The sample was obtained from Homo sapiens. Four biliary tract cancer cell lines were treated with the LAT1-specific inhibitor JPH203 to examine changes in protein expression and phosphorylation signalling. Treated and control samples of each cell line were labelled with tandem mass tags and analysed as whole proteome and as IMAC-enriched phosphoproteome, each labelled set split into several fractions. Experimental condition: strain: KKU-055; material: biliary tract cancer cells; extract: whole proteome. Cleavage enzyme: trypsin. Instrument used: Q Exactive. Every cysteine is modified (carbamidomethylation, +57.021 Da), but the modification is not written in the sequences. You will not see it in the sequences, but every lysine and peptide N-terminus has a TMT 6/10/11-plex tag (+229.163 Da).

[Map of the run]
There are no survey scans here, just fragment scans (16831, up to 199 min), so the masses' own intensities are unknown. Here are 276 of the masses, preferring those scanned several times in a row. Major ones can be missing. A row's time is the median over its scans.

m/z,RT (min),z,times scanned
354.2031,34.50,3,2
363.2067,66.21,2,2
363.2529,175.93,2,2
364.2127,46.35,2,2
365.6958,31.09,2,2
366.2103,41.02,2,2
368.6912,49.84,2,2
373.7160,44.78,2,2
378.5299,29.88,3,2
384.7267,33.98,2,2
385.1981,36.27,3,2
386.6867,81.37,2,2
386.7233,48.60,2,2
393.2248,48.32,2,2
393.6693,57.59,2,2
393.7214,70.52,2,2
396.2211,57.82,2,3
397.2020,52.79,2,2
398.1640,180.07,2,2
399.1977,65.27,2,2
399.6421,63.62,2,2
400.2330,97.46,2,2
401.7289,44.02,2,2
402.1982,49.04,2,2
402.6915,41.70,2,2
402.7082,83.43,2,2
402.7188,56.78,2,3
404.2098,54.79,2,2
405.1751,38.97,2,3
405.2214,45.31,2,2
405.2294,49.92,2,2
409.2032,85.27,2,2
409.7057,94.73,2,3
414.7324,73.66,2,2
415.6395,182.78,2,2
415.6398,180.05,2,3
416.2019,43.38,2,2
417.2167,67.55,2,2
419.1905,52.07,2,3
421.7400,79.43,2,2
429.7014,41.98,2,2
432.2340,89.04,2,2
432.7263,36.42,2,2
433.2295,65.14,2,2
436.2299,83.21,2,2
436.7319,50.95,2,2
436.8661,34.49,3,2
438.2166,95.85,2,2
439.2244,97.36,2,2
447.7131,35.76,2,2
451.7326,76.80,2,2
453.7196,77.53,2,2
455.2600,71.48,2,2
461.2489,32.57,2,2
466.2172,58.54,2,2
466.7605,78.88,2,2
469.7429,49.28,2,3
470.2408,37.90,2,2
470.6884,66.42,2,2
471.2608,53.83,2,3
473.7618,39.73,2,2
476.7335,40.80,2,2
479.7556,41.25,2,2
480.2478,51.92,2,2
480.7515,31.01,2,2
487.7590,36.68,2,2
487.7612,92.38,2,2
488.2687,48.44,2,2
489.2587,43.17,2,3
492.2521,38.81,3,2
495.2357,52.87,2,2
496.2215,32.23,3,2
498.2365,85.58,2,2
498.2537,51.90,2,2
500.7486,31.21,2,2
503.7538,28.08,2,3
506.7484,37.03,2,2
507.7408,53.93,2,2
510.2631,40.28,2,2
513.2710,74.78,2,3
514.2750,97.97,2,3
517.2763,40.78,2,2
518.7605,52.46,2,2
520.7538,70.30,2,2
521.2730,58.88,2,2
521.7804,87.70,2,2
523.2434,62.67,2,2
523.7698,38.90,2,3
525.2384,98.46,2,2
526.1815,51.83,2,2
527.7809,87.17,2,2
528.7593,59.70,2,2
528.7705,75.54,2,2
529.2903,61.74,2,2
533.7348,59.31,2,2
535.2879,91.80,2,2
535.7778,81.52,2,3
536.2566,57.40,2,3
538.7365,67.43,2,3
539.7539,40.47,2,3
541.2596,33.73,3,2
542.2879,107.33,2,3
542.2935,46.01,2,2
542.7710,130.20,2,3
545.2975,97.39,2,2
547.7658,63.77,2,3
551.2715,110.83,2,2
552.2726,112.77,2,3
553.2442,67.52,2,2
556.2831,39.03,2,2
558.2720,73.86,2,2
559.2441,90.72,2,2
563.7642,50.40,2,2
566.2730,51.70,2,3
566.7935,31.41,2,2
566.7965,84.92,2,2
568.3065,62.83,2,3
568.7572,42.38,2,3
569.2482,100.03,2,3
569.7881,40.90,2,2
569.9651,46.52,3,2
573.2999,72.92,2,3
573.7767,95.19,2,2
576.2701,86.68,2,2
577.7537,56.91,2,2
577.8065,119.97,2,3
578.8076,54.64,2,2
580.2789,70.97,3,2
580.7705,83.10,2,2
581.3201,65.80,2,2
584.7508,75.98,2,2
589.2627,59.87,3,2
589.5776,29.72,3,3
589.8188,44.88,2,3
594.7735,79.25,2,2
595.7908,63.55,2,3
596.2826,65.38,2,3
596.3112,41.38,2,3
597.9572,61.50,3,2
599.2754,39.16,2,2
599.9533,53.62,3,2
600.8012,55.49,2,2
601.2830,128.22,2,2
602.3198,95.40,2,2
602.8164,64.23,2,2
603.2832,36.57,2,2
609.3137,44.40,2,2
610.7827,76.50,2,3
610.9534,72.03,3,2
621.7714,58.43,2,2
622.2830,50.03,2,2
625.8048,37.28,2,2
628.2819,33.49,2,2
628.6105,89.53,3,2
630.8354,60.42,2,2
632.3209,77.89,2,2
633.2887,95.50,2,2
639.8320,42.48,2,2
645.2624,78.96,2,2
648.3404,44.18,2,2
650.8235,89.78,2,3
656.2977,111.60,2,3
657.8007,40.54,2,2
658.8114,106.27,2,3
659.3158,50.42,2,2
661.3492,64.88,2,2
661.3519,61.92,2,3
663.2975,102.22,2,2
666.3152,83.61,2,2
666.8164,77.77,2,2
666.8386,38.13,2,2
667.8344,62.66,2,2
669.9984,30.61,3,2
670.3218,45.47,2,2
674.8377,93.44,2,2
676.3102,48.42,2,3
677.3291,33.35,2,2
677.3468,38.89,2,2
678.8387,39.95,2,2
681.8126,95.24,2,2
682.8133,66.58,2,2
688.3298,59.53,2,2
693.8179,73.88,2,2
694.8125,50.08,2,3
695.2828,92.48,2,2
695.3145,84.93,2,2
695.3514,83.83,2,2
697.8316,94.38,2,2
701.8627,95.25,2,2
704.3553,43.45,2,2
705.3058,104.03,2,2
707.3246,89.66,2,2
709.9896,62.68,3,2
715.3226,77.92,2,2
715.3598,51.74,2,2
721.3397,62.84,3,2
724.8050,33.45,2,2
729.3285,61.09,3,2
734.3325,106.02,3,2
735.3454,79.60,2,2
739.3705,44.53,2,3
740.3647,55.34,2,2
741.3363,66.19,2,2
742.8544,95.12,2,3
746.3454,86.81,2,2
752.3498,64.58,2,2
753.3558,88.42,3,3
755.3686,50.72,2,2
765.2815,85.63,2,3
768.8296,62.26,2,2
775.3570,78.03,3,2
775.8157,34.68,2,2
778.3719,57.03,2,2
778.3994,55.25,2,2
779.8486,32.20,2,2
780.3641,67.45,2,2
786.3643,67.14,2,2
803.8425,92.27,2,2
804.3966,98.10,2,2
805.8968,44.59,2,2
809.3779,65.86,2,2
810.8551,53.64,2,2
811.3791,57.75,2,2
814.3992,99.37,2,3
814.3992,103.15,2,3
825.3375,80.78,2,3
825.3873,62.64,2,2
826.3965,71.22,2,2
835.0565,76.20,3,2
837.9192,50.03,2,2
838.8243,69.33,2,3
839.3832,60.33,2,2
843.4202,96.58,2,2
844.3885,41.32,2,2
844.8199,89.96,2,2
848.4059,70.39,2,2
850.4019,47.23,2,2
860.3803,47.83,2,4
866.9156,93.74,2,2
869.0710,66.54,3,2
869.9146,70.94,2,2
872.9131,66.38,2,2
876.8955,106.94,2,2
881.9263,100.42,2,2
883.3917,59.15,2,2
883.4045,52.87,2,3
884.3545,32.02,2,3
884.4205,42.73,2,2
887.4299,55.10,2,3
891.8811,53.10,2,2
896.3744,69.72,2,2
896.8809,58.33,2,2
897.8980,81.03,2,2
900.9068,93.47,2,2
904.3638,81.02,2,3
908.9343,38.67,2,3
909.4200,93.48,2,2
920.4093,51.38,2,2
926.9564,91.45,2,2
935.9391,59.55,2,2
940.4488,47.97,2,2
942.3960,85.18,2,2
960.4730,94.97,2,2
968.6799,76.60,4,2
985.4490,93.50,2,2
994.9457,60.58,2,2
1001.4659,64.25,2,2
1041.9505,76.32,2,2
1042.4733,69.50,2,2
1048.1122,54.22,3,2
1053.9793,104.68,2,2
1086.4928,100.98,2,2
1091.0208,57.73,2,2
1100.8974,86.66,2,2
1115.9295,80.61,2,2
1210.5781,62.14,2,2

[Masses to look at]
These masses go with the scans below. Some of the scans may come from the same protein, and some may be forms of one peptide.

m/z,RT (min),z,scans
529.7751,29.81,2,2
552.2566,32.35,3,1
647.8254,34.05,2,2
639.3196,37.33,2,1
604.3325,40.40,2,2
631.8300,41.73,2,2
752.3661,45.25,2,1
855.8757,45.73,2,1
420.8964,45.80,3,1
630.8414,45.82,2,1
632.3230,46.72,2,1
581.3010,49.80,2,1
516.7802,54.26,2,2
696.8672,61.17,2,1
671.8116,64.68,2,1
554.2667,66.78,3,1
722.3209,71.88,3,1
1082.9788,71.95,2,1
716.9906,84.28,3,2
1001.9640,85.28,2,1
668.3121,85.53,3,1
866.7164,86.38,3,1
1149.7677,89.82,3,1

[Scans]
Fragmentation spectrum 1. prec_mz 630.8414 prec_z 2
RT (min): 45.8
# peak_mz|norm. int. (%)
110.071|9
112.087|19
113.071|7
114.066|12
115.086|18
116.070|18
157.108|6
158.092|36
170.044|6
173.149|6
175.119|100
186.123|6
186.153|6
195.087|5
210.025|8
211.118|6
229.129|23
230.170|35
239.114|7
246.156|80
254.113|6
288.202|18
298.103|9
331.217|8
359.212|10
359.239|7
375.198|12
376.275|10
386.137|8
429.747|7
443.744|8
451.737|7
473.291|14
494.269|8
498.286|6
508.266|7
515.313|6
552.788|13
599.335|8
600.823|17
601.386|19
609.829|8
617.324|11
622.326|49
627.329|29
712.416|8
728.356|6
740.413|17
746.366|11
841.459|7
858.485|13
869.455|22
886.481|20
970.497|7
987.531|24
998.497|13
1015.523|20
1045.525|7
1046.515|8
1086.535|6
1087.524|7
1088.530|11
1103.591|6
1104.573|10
What each peak is: 175.119 [y1], 246.156 [y2], 622.326 [p-17^2+], 158.092 [y1-17], 230.170 [whole tag], 627.329 [b3-17], 987.531 [a6], 229.129 [y2-17], 869.455 [b5-17], 1015.523 [b6], 886.481 [b5], 112.087 [immonium R-17], 740.413 [b4-17], 858.485 [a5], 998.497 [b6-17], 375.198 [y3], 617.324 [y5], 746.366 [y6], 359.212 [b1], 331.217 [a1], 443.744 [b5^2+], 508.266 [b6^2+], 451.737 [y7^2+], 157.108 [y1-18], 498.286 [b2-17], 728.356 [y6-18], 515.313 [b2]
Peptide: ERELEEAR, probability 99%
From: Talin-1 (TLN1, Q9Y490) (or a close relative)

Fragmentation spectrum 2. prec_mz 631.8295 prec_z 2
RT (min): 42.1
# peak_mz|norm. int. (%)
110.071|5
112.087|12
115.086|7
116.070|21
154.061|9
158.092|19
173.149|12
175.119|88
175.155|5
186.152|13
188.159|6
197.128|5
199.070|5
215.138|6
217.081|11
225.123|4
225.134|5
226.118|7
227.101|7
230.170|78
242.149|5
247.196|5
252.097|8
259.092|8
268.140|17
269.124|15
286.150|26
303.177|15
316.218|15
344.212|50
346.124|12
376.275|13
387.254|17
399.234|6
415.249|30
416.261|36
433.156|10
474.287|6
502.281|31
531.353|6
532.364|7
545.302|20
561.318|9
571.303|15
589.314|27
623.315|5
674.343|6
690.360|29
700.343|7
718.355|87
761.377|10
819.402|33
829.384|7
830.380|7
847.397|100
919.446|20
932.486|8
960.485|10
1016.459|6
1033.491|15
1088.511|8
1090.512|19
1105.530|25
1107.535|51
What each peak is: 847.397 [b6], 175.119 [y1], 718.355 [b5], 230.170 [whole tag], 344.212 [b1], 416.261 [y3], 819.402 [a6], 502.281 [b3], 415.249 [b2], 690.360 [a5], 589.314 [b4], 286.150 [y2-17], 545.302 [y4], 919.446 [y8], 158.092 [y1-17], 387.254 [a2], 316.218 [a1], 303.177 [y2], 571.303 [b4-18], 346.124 [internal-SEE], 112.087 [immonium R-17], 217.081 [internal-SE], 960.485 [b7], 433.156 [internal-SSEE], 761.377 [y6], 561.318 [a4], 259.092 [internal-EE], 932.486 [a7], 829.384 [b6-18], 700.343 [b5-18], 674.343 [y5], 399.234 [y3-17], 474.287 [a3], 242.149 [internal-IQ], 199.070 [internal-SE-18], 623.315 [p-17^2+]
Peptide: NASSEEIQR, probability 99%
From: Nuclear RNA export factor 1 (NXF1, Q9UBU9)

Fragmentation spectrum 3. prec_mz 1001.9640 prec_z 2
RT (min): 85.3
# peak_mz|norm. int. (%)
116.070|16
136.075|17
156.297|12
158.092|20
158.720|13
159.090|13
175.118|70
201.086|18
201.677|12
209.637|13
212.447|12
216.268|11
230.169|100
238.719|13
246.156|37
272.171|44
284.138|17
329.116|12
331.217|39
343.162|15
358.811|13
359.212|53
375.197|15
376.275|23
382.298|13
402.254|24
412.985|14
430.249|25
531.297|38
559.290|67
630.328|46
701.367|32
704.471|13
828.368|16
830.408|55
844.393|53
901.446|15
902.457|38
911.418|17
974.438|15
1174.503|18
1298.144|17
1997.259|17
What each peak is: 230.169 [whole tag], 175.118 [y1], 559.290 [b3], 830.408 [b6], 844.393 [y7], 359.212 [b1], 630.328 [b4], 331.217 [a1], 531.297 [a3], 246.156 [y2], 701.367 [b5], 430.249 [b2], 402.254 [a2], 158.092 [y1-17], 201.086 [internal-AE], 284.138 [internal-PW], 901.446 [b7], 343.162 [internal-AEAA], 375.197 [y3], 159.090 [immonium W]
Peptide: EAEAAEAEEPWGEEAR, probability 99%
From: Menin (MEN1, O00255)

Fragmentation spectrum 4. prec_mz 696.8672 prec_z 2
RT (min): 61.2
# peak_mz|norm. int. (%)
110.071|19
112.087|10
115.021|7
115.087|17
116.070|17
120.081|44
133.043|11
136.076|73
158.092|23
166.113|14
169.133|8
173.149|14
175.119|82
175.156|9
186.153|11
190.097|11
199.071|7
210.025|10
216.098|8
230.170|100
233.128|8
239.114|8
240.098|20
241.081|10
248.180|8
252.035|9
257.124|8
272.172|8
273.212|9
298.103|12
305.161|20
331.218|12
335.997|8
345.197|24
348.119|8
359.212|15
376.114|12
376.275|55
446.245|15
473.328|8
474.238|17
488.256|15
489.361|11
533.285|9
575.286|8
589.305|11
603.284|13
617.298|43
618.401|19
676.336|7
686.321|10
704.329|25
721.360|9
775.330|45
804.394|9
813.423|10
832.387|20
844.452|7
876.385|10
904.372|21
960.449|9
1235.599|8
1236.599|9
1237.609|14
What each peak is: 230.170 [whole tag], 376.275 [y1], 775.330 [b5], 345.197 [b1], 904.372 [b6], 618.401 [y3], 474.238 [b2], 446.245 [a2], 603.284 [b3], 489.361 [y2], 575.286 [a3]
Peptide: DEEGN[+0.9840]EIK, probability 99%
From: RNA polymerase-associated protein LEO1 (LEO1, Q8WVC0)

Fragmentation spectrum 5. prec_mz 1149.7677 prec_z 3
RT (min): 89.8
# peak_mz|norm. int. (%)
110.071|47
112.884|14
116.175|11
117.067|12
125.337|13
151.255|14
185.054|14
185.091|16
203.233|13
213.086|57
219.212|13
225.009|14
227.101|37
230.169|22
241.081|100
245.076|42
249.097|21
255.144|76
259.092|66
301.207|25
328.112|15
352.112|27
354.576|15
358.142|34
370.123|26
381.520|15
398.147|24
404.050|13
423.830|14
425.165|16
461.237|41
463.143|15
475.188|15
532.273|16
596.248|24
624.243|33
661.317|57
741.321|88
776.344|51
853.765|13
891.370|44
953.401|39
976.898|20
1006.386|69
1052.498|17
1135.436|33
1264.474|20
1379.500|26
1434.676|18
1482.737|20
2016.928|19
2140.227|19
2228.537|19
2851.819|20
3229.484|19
What each peak is: 741.321 [y6], 255.144 [y2], 1006.386 [b7], 661.317 [b4], 776.344 [b5], 110.071 [immonium H], 891.370 [b6], 461.237 [b2], 953.401 [y8], 358.142 [internal-PEM], 1135.436 [b8], 624.243 [internal-PEMEH], 1379.500 [b10], 301.207 [b1], 398.147 [internal-MEH], 230.169 [whole tag], 1264.474 [b9], 425.165 [internal-PDPD], 532.273 [b3], 328.112 [internal-DPD]
Peptide: ACAEDDDEEDEEEEEEEPDPDPEMEHV, probability 99%
From: Methyl-CpG-binding domain protein 3 (MBD3, O95983)

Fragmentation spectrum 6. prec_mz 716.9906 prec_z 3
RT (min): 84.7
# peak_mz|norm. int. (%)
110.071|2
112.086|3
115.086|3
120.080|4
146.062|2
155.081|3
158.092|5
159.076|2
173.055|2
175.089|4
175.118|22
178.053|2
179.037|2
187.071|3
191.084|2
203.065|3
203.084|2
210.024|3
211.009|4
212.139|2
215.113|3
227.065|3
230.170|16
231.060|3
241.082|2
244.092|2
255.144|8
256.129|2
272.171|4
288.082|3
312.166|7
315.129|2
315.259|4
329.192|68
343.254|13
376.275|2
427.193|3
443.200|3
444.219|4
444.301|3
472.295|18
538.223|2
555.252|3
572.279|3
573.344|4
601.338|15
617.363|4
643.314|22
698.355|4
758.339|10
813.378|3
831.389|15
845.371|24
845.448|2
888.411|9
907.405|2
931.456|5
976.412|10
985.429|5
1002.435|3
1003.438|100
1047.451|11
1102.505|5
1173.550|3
What each peak is: 1003.438 [b7], 329.192 [y3], 845.371 [y8], 175.118 [y1], 643.314 [y6], 472.295 [b2], 230.170 [whole tag], 831.389 [b5], 601.338 [b3], 343.254 [b1], 1047.451 [y10], 976.412 [y9], 758.339 [y7], 888.411 [b6], 255.144 [y2-17], 312.166 [y3-17], 1102.505 [b8], 985.429 [b7-18], 158.092 [y1-17], 315.259 [a1], 698.355 [b4-18], 175.089 [internal-AM-28], 573.344 [a3], 444.219 [y4], 272.171 [y2], 231.060 [internal-DD], 187.071 [internal-DA], 572.279 [y5], 444.301 [a2], 203.065 [internal-SD], 1173.550 [b9], 427.193 [y4-17], 813.378 [b5-18], 155.081 [internal-GP], 288.082 [internal-DDG], 112.086 [immonium R-17], 555.252 [y5-17], 203.084 [internal-AM], 315.129 [internal-DAQ], 159.076 [internal-DA-28], 244.092 [internal-QD], 173.055 [internal-DG]
Peptide: LEEDDGDVAMSDAQDGPR, probability 99%
From: Nuclear RNA export factor 1 (NXF1, Q9UBU9)

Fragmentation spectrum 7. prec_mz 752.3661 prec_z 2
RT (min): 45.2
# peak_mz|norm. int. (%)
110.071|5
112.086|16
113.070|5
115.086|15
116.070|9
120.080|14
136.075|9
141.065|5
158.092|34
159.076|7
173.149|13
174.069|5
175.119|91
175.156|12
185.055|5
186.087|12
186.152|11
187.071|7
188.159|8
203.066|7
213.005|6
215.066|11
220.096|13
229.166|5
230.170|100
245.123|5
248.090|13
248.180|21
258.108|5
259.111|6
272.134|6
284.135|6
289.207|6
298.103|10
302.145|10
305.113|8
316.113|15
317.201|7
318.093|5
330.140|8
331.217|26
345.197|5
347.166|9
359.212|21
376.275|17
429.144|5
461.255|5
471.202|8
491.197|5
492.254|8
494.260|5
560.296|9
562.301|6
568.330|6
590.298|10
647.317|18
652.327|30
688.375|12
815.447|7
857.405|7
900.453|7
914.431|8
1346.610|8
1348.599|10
What each peak is: 230.170 [whole tag], 175.119 [y1], 158.092 [y1-17], 647.317 [b5], 112.086 [immonium R-17], 186.087 [internal-GAG], 590.298 [b4], 347.166 [y3], 914.431 [y10], 330.140 [y3-17], 857.405 [y9], 317.201 [b1], 900.453 [b8], 289.207 [a1], 272.134 [y2-18], 562.301 [a4], 258.108 [internal-AGE], 461.255 [b3]
Peptide: SGSEGPVGAGEGDR, probability 99%
From: Zinc finger and BTB domain-containing protein 4 (ZBTB4, Q9P1Z0)

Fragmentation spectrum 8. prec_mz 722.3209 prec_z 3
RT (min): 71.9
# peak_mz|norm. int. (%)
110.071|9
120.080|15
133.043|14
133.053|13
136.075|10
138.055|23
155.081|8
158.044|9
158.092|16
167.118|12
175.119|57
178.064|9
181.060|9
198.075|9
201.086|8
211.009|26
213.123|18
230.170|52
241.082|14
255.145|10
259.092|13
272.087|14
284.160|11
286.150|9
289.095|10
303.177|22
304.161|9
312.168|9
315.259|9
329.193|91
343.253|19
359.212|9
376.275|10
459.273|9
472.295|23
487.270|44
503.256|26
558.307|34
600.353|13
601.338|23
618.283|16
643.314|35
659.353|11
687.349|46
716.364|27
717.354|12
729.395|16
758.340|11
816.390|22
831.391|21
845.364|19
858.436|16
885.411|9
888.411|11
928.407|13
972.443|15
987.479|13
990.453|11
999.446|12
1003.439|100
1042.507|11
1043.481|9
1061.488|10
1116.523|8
Relative to scan 6, the neutral mass is about 15.99 Da heavier. Recurring here: scan 6's b5, b6, b7, y1, y3, y6, y7 and y8.
What each peak is: 1003.439 [b7], 329.193 [y3], 175.119 [y1], 230.170 [whole tag], 643.314 [y6], 716.364 [b4], 472.295 [b2], 601.338 [b3], 831.391 [b5], 343.253 [b1], 845.364 [y8], 158.092 [y1-17], 928.407 [y9-64], 999.446 [y10-64], 888.411 [b6], 758.340 [y7], 255.145 [y2-17], 315.259 [a1], 312.168 [y3-17]
Peptide: LEEDDGDVAM[+15.9949]SDAQDGPR, probability 99%
From: Nuclear RNA export factor 1 (NXF1, Q9UBU9)

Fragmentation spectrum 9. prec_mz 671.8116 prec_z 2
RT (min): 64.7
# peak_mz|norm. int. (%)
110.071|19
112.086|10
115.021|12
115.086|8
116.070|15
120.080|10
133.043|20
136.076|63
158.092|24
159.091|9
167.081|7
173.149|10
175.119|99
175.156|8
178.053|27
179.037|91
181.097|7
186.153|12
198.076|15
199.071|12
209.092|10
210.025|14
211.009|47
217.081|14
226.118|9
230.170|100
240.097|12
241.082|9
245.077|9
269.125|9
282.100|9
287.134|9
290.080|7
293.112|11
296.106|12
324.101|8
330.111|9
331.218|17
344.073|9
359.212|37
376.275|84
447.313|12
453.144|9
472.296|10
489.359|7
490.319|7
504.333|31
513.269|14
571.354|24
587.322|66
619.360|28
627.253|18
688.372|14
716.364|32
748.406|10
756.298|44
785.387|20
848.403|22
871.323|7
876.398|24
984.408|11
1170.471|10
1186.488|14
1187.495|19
What each peak is: 230.170 [whole tag], 175.119 [y1], 587.322 [b3], 136.076 [immonium Y], 756.298 [y5], 359.212 [b1], 716.364 [b4], 158.092 [y1-17], 876.398 [b5], 848.403 [a5], 133.043 [immonium C(cam)], 627.253 [y4], 331.218 [a1], 688.372 [a4], 984.408 [y7], 472.296 [b2], 112.086 [immonium R-17], 287.134 [y2-17], 453.144 [internal-ECY], 871.323 [y6]
Peptide: ELDECYER, probability 99%
From: Inhibitor of growth protein 1 (ING1, Q9UK53)

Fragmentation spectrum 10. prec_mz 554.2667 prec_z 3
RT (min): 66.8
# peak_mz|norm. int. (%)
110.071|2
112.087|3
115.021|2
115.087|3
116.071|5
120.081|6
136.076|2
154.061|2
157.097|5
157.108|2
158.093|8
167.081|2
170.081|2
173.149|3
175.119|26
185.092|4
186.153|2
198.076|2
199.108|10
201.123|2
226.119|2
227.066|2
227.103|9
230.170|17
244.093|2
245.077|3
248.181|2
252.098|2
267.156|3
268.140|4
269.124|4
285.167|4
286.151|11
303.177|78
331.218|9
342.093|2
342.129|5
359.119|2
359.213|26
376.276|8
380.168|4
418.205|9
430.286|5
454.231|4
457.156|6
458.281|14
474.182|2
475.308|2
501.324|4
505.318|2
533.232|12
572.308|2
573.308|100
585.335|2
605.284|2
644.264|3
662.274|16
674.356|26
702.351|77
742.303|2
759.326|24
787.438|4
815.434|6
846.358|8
What each peak is: 573.308 [b3], 303.177 [y2], 702.351 [b4], 359.213 [b1], 674.356 [a4], 175.119 [y1], 759.326 [y6], 230.170 [whole tag], 662.274 [y5], 458.281 [b2], 533.232 [y4], 286.151 [y2-17], 199.108 [internal-PE-28], 331.218 [a1], 418.205 [y3], 227.103 [internal-PE], 846.358 [y7], 158.093 [y1-17], 815.434 [b5], 457.156 [internal-PEDD], 430.286 [a2], 157.097 [internal-SP-28], 342.129 [internal-PED], 285.167 [y2-18], 787.438 [a5], 380.168 [y6^2+], 185.092 [internal-SP], 112.087 [immonium R-17], 644.264 [y5-18], 245.077 [internal-DE], 157.108 [y1-18], 227.066 [internal-DE-18], 244.093 [internal-DQ], 201.123 [internal-IS], 742.303 [y6-17], 359.119 [internal-DDQ], 167.081 [internal-SP-18]
Peptide: EVDEISPEDDQR, probability 99%
From: RNA-binding protein 15 (RBM15, Q96T37)

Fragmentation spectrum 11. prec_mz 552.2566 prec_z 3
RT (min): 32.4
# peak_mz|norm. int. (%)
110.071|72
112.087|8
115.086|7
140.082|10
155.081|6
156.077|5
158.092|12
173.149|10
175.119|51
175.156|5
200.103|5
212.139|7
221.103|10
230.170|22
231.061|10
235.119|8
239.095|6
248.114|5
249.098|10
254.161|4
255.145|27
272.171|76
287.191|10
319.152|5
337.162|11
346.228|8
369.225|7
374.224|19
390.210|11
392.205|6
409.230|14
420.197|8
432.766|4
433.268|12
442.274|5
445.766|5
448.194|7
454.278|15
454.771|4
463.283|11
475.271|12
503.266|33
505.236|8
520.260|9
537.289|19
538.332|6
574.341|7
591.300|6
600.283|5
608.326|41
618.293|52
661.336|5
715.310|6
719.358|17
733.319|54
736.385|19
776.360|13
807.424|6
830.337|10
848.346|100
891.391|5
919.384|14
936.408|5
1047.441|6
What each peak is: 848.346 [b6], 272.171 [y2], 110.071 [immonium H], 733.319 [b5], 618.293 [b4], 175.119 [y1], 608.326 [y5], 503.266 [b3], 255.145 [y2-17], 230.170 [whole tag], 736.385 [y6], 537.289 [y4], 374.224 [b2], 719.358 [y6-17], 409.230 [y3], 919.384 [b7], 475.271 [a3], 158.092 [y1-17], 337.162 [internal-AQH], 287.191 [b1], 830.337 [b6-18], 231.061 [internal-DD], 520.260 [y4-17], 112.087 [immonium R-17], 235.119 [internal-HP], 346.228 [a2], 1047.441 [b8], 807.424 [y7], 715.310 [b5-18], 392.205 [y3-17], 591.300 [y5-17], 600.283 [b4-18], 200.103 [internal-AQ], 891.391 [a7], 254.161 [y2-18]
Peptide: GSEDDDAQAQHPR, probability 99%
From: Ankyrin repeat domain-containing protein 11 (ANKRD11, Q6UB99)

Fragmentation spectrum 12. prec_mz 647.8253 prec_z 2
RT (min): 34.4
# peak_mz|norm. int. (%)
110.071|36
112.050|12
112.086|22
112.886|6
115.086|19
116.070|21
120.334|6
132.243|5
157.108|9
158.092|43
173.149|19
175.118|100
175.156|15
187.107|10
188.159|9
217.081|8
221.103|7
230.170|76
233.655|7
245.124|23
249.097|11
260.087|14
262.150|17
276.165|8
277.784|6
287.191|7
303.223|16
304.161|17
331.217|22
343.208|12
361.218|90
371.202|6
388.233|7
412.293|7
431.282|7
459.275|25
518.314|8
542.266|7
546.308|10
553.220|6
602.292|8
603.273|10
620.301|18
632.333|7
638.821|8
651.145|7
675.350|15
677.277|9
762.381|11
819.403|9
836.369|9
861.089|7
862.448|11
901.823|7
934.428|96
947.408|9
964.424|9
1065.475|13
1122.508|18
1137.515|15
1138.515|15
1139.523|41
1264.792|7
What each peak is: 175.118 [y1], 934.428 [b7], 361.218 [y3], 230.170 [whole tag], 158.092 [y1-17], 459.275 [b2], 245.124 [y2-17], 112.086 [immonium R-17], 331.217 [b1], 620.301 [y6], 262.150 [y2], 303.223 [a1], 675.350 [b4], 260.087 [internal-SGD], 343.208 [y3-18], 762.381 [b5], 546.308 [b3], 187.107 [internal-VS], 603.273 [y6-17], 964.424 [y9], 157.108 [y1-18], 836.369 [y8], 819.403 [b6], 947.408 [y9-17], 602.292 [y6-18], 217.081 [internal-SE], 518.314 [a3], 638.821 [p-18^2+], 431.282 [a2]
Peptide: TQSESGDVSR, probability 99%
From: Lysine-specific demethylase 5A (KDM5A, P29375)

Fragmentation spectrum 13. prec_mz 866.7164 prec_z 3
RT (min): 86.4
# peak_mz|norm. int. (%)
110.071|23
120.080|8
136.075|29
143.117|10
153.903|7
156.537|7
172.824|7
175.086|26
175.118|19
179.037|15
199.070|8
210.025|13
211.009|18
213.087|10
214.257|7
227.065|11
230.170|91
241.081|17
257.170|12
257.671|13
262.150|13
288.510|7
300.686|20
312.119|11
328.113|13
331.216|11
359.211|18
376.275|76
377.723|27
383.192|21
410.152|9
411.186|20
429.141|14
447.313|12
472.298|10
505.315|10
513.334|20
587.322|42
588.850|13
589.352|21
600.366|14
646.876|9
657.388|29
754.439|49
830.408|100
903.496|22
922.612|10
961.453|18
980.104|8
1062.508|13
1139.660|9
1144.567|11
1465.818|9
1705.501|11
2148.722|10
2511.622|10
What each peak is: 830.408 [b5], 230.170 [whole tag], 376.275 [y1], 754.439 [y5], 587.322 [b3], 657.388 [y4], 377.723 [y5^2+], 110.071 [immonium H], 513.334 [y2], 300.686 [y3^2+], 359.211 [b1], 961.453 [b6], 600.366 [y3], 328.113 [internal-DDP], 257.170 [y2^2+], 331.216 [a1], 472.298 [b2], 213.087 [internal-DP]
Peptide: ELDQDMVT[+79.9663]EDEDDPGSHK, probability 99%
From: Bromodomain adjacent to zinc finger domain protein 1A (BAZ1A, Q9NRL2)

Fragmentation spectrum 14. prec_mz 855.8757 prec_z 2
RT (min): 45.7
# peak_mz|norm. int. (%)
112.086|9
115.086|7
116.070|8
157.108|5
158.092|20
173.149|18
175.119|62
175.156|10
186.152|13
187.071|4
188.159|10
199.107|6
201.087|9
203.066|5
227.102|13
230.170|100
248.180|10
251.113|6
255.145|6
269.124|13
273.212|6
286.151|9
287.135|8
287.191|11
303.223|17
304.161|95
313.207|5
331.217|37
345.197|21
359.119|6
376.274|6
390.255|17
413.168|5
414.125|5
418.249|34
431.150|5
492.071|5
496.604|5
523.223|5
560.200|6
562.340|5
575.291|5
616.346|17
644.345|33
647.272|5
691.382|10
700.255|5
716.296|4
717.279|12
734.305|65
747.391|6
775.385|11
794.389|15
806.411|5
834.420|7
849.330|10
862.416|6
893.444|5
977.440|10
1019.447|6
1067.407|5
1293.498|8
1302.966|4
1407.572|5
What each peak is: 230.170 [whole tag], 304.161 [y2], 734.305 [y6], 175.119 [y1], 331.217 [b1], 418.249 [b2], 644.345 [b4], 158.092 [y1-17], 390.255 [a2], 303.223 [a1], 616.346 [a4], 227.102 [internal-PE], 717.279 [y6-17], 775.385 [b5], 977.440 [b7], 849.330 [y7], 112.086 [immonium R-17], 286.151 [y2-18], 287.135 [y2-17], 1293.498 [y11], 834.420 [a6], 862.416 [b6], 199.107 [internal-PE-28], 560.200 [internal-PEMSN[+0.9840]], 747.391 [a5], 359.119 [internal-NDE], 203.066 [internal-SN[+0.9840]], 647.272 [y5], 157.108 [y1-18], 1067.407 [y9], 431.150 [internal-N[+0.9840]SNN], 716.296 [y6-18]
Peptide: TSPEMSN[+0.9840]SNNDER, probability 99%
From: Telomere-associated protein RIF1 (RIF1, Q5UIP0)

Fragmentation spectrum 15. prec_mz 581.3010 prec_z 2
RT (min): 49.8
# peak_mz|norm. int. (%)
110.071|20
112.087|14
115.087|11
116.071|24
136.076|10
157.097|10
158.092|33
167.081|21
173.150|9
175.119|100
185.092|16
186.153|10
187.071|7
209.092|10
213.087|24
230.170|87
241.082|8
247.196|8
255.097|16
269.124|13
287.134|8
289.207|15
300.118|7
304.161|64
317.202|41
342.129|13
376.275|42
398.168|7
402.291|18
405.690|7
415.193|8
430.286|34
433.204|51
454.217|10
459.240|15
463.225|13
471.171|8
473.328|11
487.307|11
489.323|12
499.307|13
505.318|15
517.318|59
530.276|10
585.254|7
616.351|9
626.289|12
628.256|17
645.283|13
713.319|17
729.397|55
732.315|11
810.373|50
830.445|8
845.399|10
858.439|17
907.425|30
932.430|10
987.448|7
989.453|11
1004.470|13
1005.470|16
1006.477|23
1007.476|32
What each peak is: 175.119 [y1], 230.170 [whole tag], 304.161 [y2], 517.318 [b3], 729.397 [b5], 433.204 [y3], 317.202 [b1], 430.286 [b2], 158.092 [y1-17], 213.087 [internal-PD], 167.081 [internal-SP-18], 402.291 [a2], 858.439 [b6], 628.256 [y5-17], 185.092 [internal-SP], 289.207 [a1], 112.087 [immonium R-17], 342.129 [internal-PDE], 499.307 [b3-18], 645.283 [y5], 489.323 [a3], 732.315 [y6], 157.097 [internal-SP-28], 845.399 [y7], 287.134 [y2-17], 415.193 [y3-18], 471.171 [internal-PDEE], 830.445 [a6], 300.118 [internal-SPD]
Peptide: SLSPDEER, probability 99%
From: Telomere-associated protein RIF1 (RIF1, Q5UIP0)

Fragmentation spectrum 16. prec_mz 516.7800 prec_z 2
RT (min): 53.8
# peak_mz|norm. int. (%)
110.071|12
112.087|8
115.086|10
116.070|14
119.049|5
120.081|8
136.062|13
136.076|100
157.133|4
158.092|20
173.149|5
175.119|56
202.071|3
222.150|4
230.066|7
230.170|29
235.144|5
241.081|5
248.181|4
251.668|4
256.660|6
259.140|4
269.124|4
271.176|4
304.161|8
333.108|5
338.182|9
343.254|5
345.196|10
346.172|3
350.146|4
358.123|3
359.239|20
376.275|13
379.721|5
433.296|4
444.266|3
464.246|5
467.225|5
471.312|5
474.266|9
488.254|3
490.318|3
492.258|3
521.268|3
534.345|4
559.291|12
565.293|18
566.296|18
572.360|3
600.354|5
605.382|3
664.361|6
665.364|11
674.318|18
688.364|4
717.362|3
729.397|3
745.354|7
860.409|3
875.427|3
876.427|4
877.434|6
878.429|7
What each peak is: 175.119 [y1], 230.170 [whole tag], 359.239 [y3], 158.092 [y1-17], 674.318 [b4], 559.291 [b3], 345.196 [b1], 474.266 [y4], 112.087 [immonium R-17], 745.354 [b5], 271.176 [y2-17], 688.364 [y6], 717.362 [a5], 444.266 [b2]
Peptide: DVDN[+0.9840]ALR, probability 99%
From: Talin-1 (TLN1, Q9Y490)

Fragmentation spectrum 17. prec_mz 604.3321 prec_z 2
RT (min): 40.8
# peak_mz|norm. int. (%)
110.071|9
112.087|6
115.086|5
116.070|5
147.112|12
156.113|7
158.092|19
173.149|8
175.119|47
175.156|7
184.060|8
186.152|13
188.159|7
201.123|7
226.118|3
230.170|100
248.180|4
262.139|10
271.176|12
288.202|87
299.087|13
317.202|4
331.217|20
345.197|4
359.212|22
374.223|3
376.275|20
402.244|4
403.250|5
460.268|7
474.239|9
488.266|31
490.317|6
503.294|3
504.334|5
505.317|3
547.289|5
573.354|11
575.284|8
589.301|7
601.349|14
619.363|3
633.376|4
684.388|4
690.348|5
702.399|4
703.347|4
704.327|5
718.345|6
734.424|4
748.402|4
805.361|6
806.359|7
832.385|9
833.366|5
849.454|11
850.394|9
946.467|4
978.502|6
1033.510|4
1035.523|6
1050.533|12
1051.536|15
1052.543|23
What each peak is: 230.170 [whole tag], 359.212 [b1], 376.275 [y1], 331.217 [a1], 849.454 [y6], 832.385 [b6], 575.284 [b3], 547.289 [a3], 748.402 [y5], 703.347 [b5], 633.376 [y4], 505.317 [y2]
Peptide: ETDGAQ[+0.9840]K, probability 55%; else TEAGDEK, probability 5%
From: Inhibitor of growth protein 1 (ING1, Q9UK53), if the peptide is right

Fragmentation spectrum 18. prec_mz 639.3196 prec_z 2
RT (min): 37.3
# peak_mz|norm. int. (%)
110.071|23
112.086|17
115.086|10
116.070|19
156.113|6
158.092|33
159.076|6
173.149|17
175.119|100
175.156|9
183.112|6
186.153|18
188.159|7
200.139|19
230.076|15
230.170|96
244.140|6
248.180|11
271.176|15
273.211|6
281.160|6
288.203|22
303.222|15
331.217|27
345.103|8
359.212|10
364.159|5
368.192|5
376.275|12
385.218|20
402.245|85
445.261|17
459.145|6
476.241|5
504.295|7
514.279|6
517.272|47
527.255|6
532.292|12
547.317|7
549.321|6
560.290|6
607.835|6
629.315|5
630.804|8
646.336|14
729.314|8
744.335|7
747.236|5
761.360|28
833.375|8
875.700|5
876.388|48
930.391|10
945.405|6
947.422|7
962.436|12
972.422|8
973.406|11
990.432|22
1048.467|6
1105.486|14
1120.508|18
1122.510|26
What each peak is: 175.119 [y1], 230.170 [whole tag], 402.245 [y3], 876.388 [b6], 517.272 [y4], 158.092 [y1-17], 761.360 [b5], 331.217 [b1], 990.432 [b7], 288.203 [y2], 385.218 [y3-17], 445.261 [b2], 112.086 [immonium R-17], 271.176 [y2-17], 230.076 [internal-ND], 303.222 [a1], 646.336 [b4], 532.292 [b3], 962.436 [a7], 973.406 [b7-17], 930.391 [y8-17], 630.804 [p-17^2+], 833.375 [y7], 345.103 [internal-NDD], 972.422 [b7-18], 729.314 [y6-17], 744.335 [b5-17], 504.295 [a3], 947.422 [y8], 514.279 [b3-18], 459.145 [internal-NDDN]
Peptide: TNSNDDNIR, probability 99%
From: THO complex subunit 5 (THOC5, Q13769)

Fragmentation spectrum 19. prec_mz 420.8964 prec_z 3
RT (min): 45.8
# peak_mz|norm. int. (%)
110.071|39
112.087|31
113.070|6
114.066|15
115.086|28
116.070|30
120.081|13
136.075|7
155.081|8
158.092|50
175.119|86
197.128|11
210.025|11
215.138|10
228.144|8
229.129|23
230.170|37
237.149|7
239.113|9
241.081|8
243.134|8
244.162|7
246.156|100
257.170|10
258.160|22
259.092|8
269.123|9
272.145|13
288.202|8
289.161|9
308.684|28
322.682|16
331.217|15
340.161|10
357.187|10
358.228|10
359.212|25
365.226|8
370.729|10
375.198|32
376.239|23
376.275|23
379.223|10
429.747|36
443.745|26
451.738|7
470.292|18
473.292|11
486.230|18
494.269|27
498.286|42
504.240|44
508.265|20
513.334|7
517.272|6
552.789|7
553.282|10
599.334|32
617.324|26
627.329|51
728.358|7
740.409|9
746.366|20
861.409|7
Same neutral mass as scan 1, at another charge and at about the same time. Shared peaks include that scan's b5^2+, b6^2+, y1, y2, y3, y5, y6 and y7^2+.
What each peak is: 246.156 [y2], 175.119 [y1], 627.329 [b3-17], 158.092 [y1-17], 504.240 [y4], 498.286 [b2-17], 230.170 [whole tag], 375.198 [y3], 112.087 [immonium R-17], 443.745 [b5^2+], 617.324 [y5], 359.212 [b1], 229.129 [y2-17], 258.160 [b2^2+], 508.265 [b6^2+], 746.366 [y6], 486.230 [y4-18], 322.682 [b3^2+], 331.217 [a1], 215.138 [internal-EL-28], 357.187 [y3-18], 379.223 [b4^2+], 740.409 [b4-17], 241.081 [internal-EE-18], 228.144 [y2-18], 259.092 [internal-EE], 243.134 [internal-EL], 728.358 [y6-18], 451.738 [y7^2+]
Peptide: ERELEEAR, probability 99%
From: Talin-1 (TLN1, Q9Y490) (or a close relative)

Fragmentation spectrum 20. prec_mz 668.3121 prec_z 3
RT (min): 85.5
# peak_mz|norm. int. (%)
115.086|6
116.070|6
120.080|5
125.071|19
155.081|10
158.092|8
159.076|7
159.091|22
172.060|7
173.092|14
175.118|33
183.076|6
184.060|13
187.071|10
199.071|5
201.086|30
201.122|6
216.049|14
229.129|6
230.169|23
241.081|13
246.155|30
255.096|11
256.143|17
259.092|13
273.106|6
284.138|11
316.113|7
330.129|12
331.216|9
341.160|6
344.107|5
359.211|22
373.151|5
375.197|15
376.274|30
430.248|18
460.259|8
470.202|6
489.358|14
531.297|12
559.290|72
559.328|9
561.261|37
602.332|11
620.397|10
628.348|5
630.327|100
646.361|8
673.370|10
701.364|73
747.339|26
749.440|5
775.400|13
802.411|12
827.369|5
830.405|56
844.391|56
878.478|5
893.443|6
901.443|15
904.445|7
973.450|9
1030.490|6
Same neutral mass as scan 3, in a different charge state and at about the same time. Recurring here: scan 3's b4, b5, b6, b7, y1, y2, y3 and y7.
What each peak is: 630.327 [b4], 701.364 [b5], 559.290 [b3], 844.391 [y7], 830.405 [b6], 561.261 [y5], 175.118 [y1], 246.155 [y2], 201.086 [internal-AE], 747.339 [y6], 230.169 [whole tag], 159.091 [immonium W], 359.211 [b1], 430.248 [b2], 256.143 [internal-PW-28], 901.443 [b7], 375.197 [y3], 173.092 [internal-AE-28], 241.081 [internal-EE-18], 259.092 [internal-EE], 802.411 [a6], 330.129 [internal-EAE], 531.297 [a3], 602.332 [a4], 284.138 [internal-PW], 187.071 [internal-GE], 673.370 [a5], 331.216 [a1], 158.092 [y1-17], 316.113 [internal-GEE], 159.076 [internal-GE-28], 1030.490 [b8], 183.076 [internal-AE-18], 470.202 [internal-EPWG], 341.160 [internal-PWG], 229.129 [y2-17], 827.369 [y7-17], 373.151 [internal-WGE]
Peptide: EAEAAEAEEPWGEEAR, probability 99%
From: Menin (MEN1, O00255)

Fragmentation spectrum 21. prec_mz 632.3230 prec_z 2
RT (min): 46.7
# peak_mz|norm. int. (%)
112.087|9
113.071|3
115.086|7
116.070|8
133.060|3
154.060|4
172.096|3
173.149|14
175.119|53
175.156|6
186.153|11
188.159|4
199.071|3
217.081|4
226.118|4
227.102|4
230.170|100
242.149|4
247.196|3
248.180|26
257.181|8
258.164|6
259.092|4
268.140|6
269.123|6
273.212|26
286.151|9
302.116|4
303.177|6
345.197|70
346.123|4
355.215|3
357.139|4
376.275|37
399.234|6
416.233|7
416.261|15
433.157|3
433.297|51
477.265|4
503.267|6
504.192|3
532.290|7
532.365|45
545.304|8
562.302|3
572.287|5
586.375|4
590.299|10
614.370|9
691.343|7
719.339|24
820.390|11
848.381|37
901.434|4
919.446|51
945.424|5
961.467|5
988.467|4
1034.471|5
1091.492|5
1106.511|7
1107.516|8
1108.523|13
Compared with scan 2, this peptide measures about 0.99 Da heavier. Recurring here: scan 2's y1, y2, y3, y4 and y8. Moved by the same mass: that scan's b1 to 345.197, b2 to 416.233, b3 to 503.267, b4 to 590.299, b5 to 719.339.
What each peak is: 230.170 [whole tag], 345.197 [b1], 175.119 [y1], 919.446 [y8], 848.381 [b6], 719.339 [b5], 416.261 [y3], 820.390 [a6], 590.299 [b4], 286.151 [y2-17], 112.087 [immonium R-17], 545.304 [y4], 416.233 [b2], 691.343 [a5], 399.234 [y3-17], 303.177 [y2], 503.267 [b3], 572.287 [b4-18], 961.467 [b7], 346.123 [internal-SEE], 901.434 [y8-18], 562.302 [a4], 433.157 [internal-SSEE]
Peptide: N[+0.9840]ASSEEIQR, probability 99%
From: Nuclear RNA export factor 1 (NXF1, Q9UBU9)

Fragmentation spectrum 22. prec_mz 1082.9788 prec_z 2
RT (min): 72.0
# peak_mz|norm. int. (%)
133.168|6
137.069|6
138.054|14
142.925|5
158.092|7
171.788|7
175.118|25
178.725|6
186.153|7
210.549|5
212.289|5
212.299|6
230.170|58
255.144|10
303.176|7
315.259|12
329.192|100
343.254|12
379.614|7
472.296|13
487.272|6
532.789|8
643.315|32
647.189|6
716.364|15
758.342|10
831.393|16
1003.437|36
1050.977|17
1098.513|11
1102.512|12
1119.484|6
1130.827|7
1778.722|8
Same neutral mass as scan 8, in a different charge state and at about the same time. Shared peaks include that scan's b2, b4, b5, b7, y1, y3, y6 and y7.
What each peak is: 329.192 [y3], 230.170 [whole tag], 1003.437 [b7], 643.315 [y6], 175.118 [y1], 1050.977 [p-64^2+], 831.393 [b5], 716.364 [b4], 472.296 [b2], 343.254 [b1], 315.259 [a1], 1102.512 [b8], 1098.513 [y11-64], 758.342 [y7], 255.144 [y2-17], 158.092 [y1-17]
Peptide: LEEDDGDVAM[+15.9949]SDAQDGPR, probability 99%
From: Nuclear RNA export factor 1 (NXF1, Q9UBU9)

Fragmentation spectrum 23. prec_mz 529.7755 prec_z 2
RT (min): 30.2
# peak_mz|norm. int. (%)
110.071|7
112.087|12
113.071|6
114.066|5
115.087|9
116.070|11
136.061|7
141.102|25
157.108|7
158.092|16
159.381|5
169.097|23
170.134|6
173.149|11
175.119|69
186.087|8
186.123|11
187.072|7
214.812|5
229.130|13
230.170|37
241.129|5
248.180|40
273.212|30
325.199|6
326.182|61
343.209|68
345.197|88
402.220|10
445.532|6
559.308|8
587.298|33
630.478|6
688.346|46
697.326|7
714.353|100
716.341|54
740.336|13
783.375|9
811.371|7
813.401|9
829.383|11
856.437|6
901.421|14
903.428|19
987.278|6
What each peak is: 714.353 [y7], 345.197 [b1], 175.119 [y1], 343.209 [y3], 326.182 [y3-17], 716.341 [b5], 688.346 [a5], 230.170 [whole tag], 587.298 [b4], 141.102 [internal-PA-28], 169.097 [internal-PA], 158.092 [y1-17], 229.130 [y2-17], 112.087 [immonium R-17], 402.220 [b2], 813.401 [b6], 186.087 [internal-GQ], 697.326 [y7-17], 157.108 [y1-18], 187.072 [internal-GE], 325.199 [y3-18]
Peptide: N[+0.9840]GQGEPAR, probability 99%
From: Peptidyl-prolyl cis-trans isomerase NIMA-interacting 1 (PIN1, Q13526)

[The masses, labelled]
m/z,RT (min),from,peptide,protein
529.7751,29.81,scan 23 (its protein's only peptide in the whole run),N[+0.9840]GQGEPAR,PIN1 (rests on one peptide)
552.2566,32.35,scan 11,GSEDDDAQAQHPR,ANKRD11
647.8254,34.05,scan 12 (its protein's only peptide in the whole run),TQSESGDVSR,KDM5A (rests on one peptide)
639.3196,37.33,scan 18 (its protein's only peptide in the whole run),TNSNDDNIR,THOC5 (rests on one peptide)
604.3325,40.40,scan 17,ETDGAQ[+0.9840]K (uncertain),"ING1, if the peptide is right"
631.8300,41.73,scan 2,NASSEEIQR,NXF1
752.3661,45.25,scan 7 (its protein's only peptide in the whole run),SGSEGPVGAGEGDR,ZBTB4 (rests on one peptide)
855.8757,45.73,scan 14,TSPEMSN[+0.9840]SNNDER,RIF1
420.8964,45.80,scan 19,ERELEEAR,TLN1 (or a close relative)
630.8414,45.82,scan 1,ERELEEAR,TLN1 (or a close relative)
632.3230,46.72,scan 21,N[+0.9840]ASSEEIQR,NXF1
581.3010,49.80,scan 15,SLSPDEER,RIF1
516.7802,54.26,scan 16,DVDN[+0.9840]ALR,TLN1
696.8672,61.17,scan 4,DEEGN[+0.9840]EIK,LEO1
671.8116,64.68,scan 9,ELDECYER,ING1
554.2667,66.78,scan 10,EVDEISPEDDQR,RBM15
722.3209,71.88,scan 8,LEEDDGDVAM[+15.9949]SDAQDGPR,NXF1
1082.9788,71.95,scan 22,LEEDDGDVAM[+15.9949]SDAQDGPR,NXF1
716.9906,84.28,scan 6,LEEDDGDVAMSDAQDGPR,NXF1
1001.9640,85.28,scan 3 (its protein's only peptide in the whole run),EAEAAEAEEPWGEEAR,MEN1 (rests on one peptide)
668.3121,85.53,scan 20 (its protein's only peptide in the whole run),EAEAAEAEEPWGEEAR,MEN1 (rests on one peptide)
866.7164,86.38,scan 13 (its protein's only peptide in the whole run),ELDQDMVT[+79.9663]EDEDDPGSHK,BAZ1A (rests on one peptide)
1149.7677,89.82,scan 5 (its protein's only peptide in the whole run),ACAEDDDEEDEEEEEEEPDPDPEMEHV,MBD3 (rests on one peptide)

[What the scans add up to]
- Scans 1, 16 and 19: 2 peptides of Talin-1 (TLN1, Q9Y490). These scans cover residues 1208-1214 and 2512-2519 of its 2541 residues. 1 of the peptides could also come from a close relative.
- Scans 2, 6, 8, 21 and 22: 2 peptides of Nuclear RNA export factor 1 (NXF1, Q9UBU9). These scans cover residues 52-69 and 538-546 of its 619 residues.
- Scans 14 and 15: 2 peptides of Telomere-associated protein RIF1 (RIF1, Q5UIP0). These scans cover residues 1161-1173 and 2391-2398 of its 2472 residues.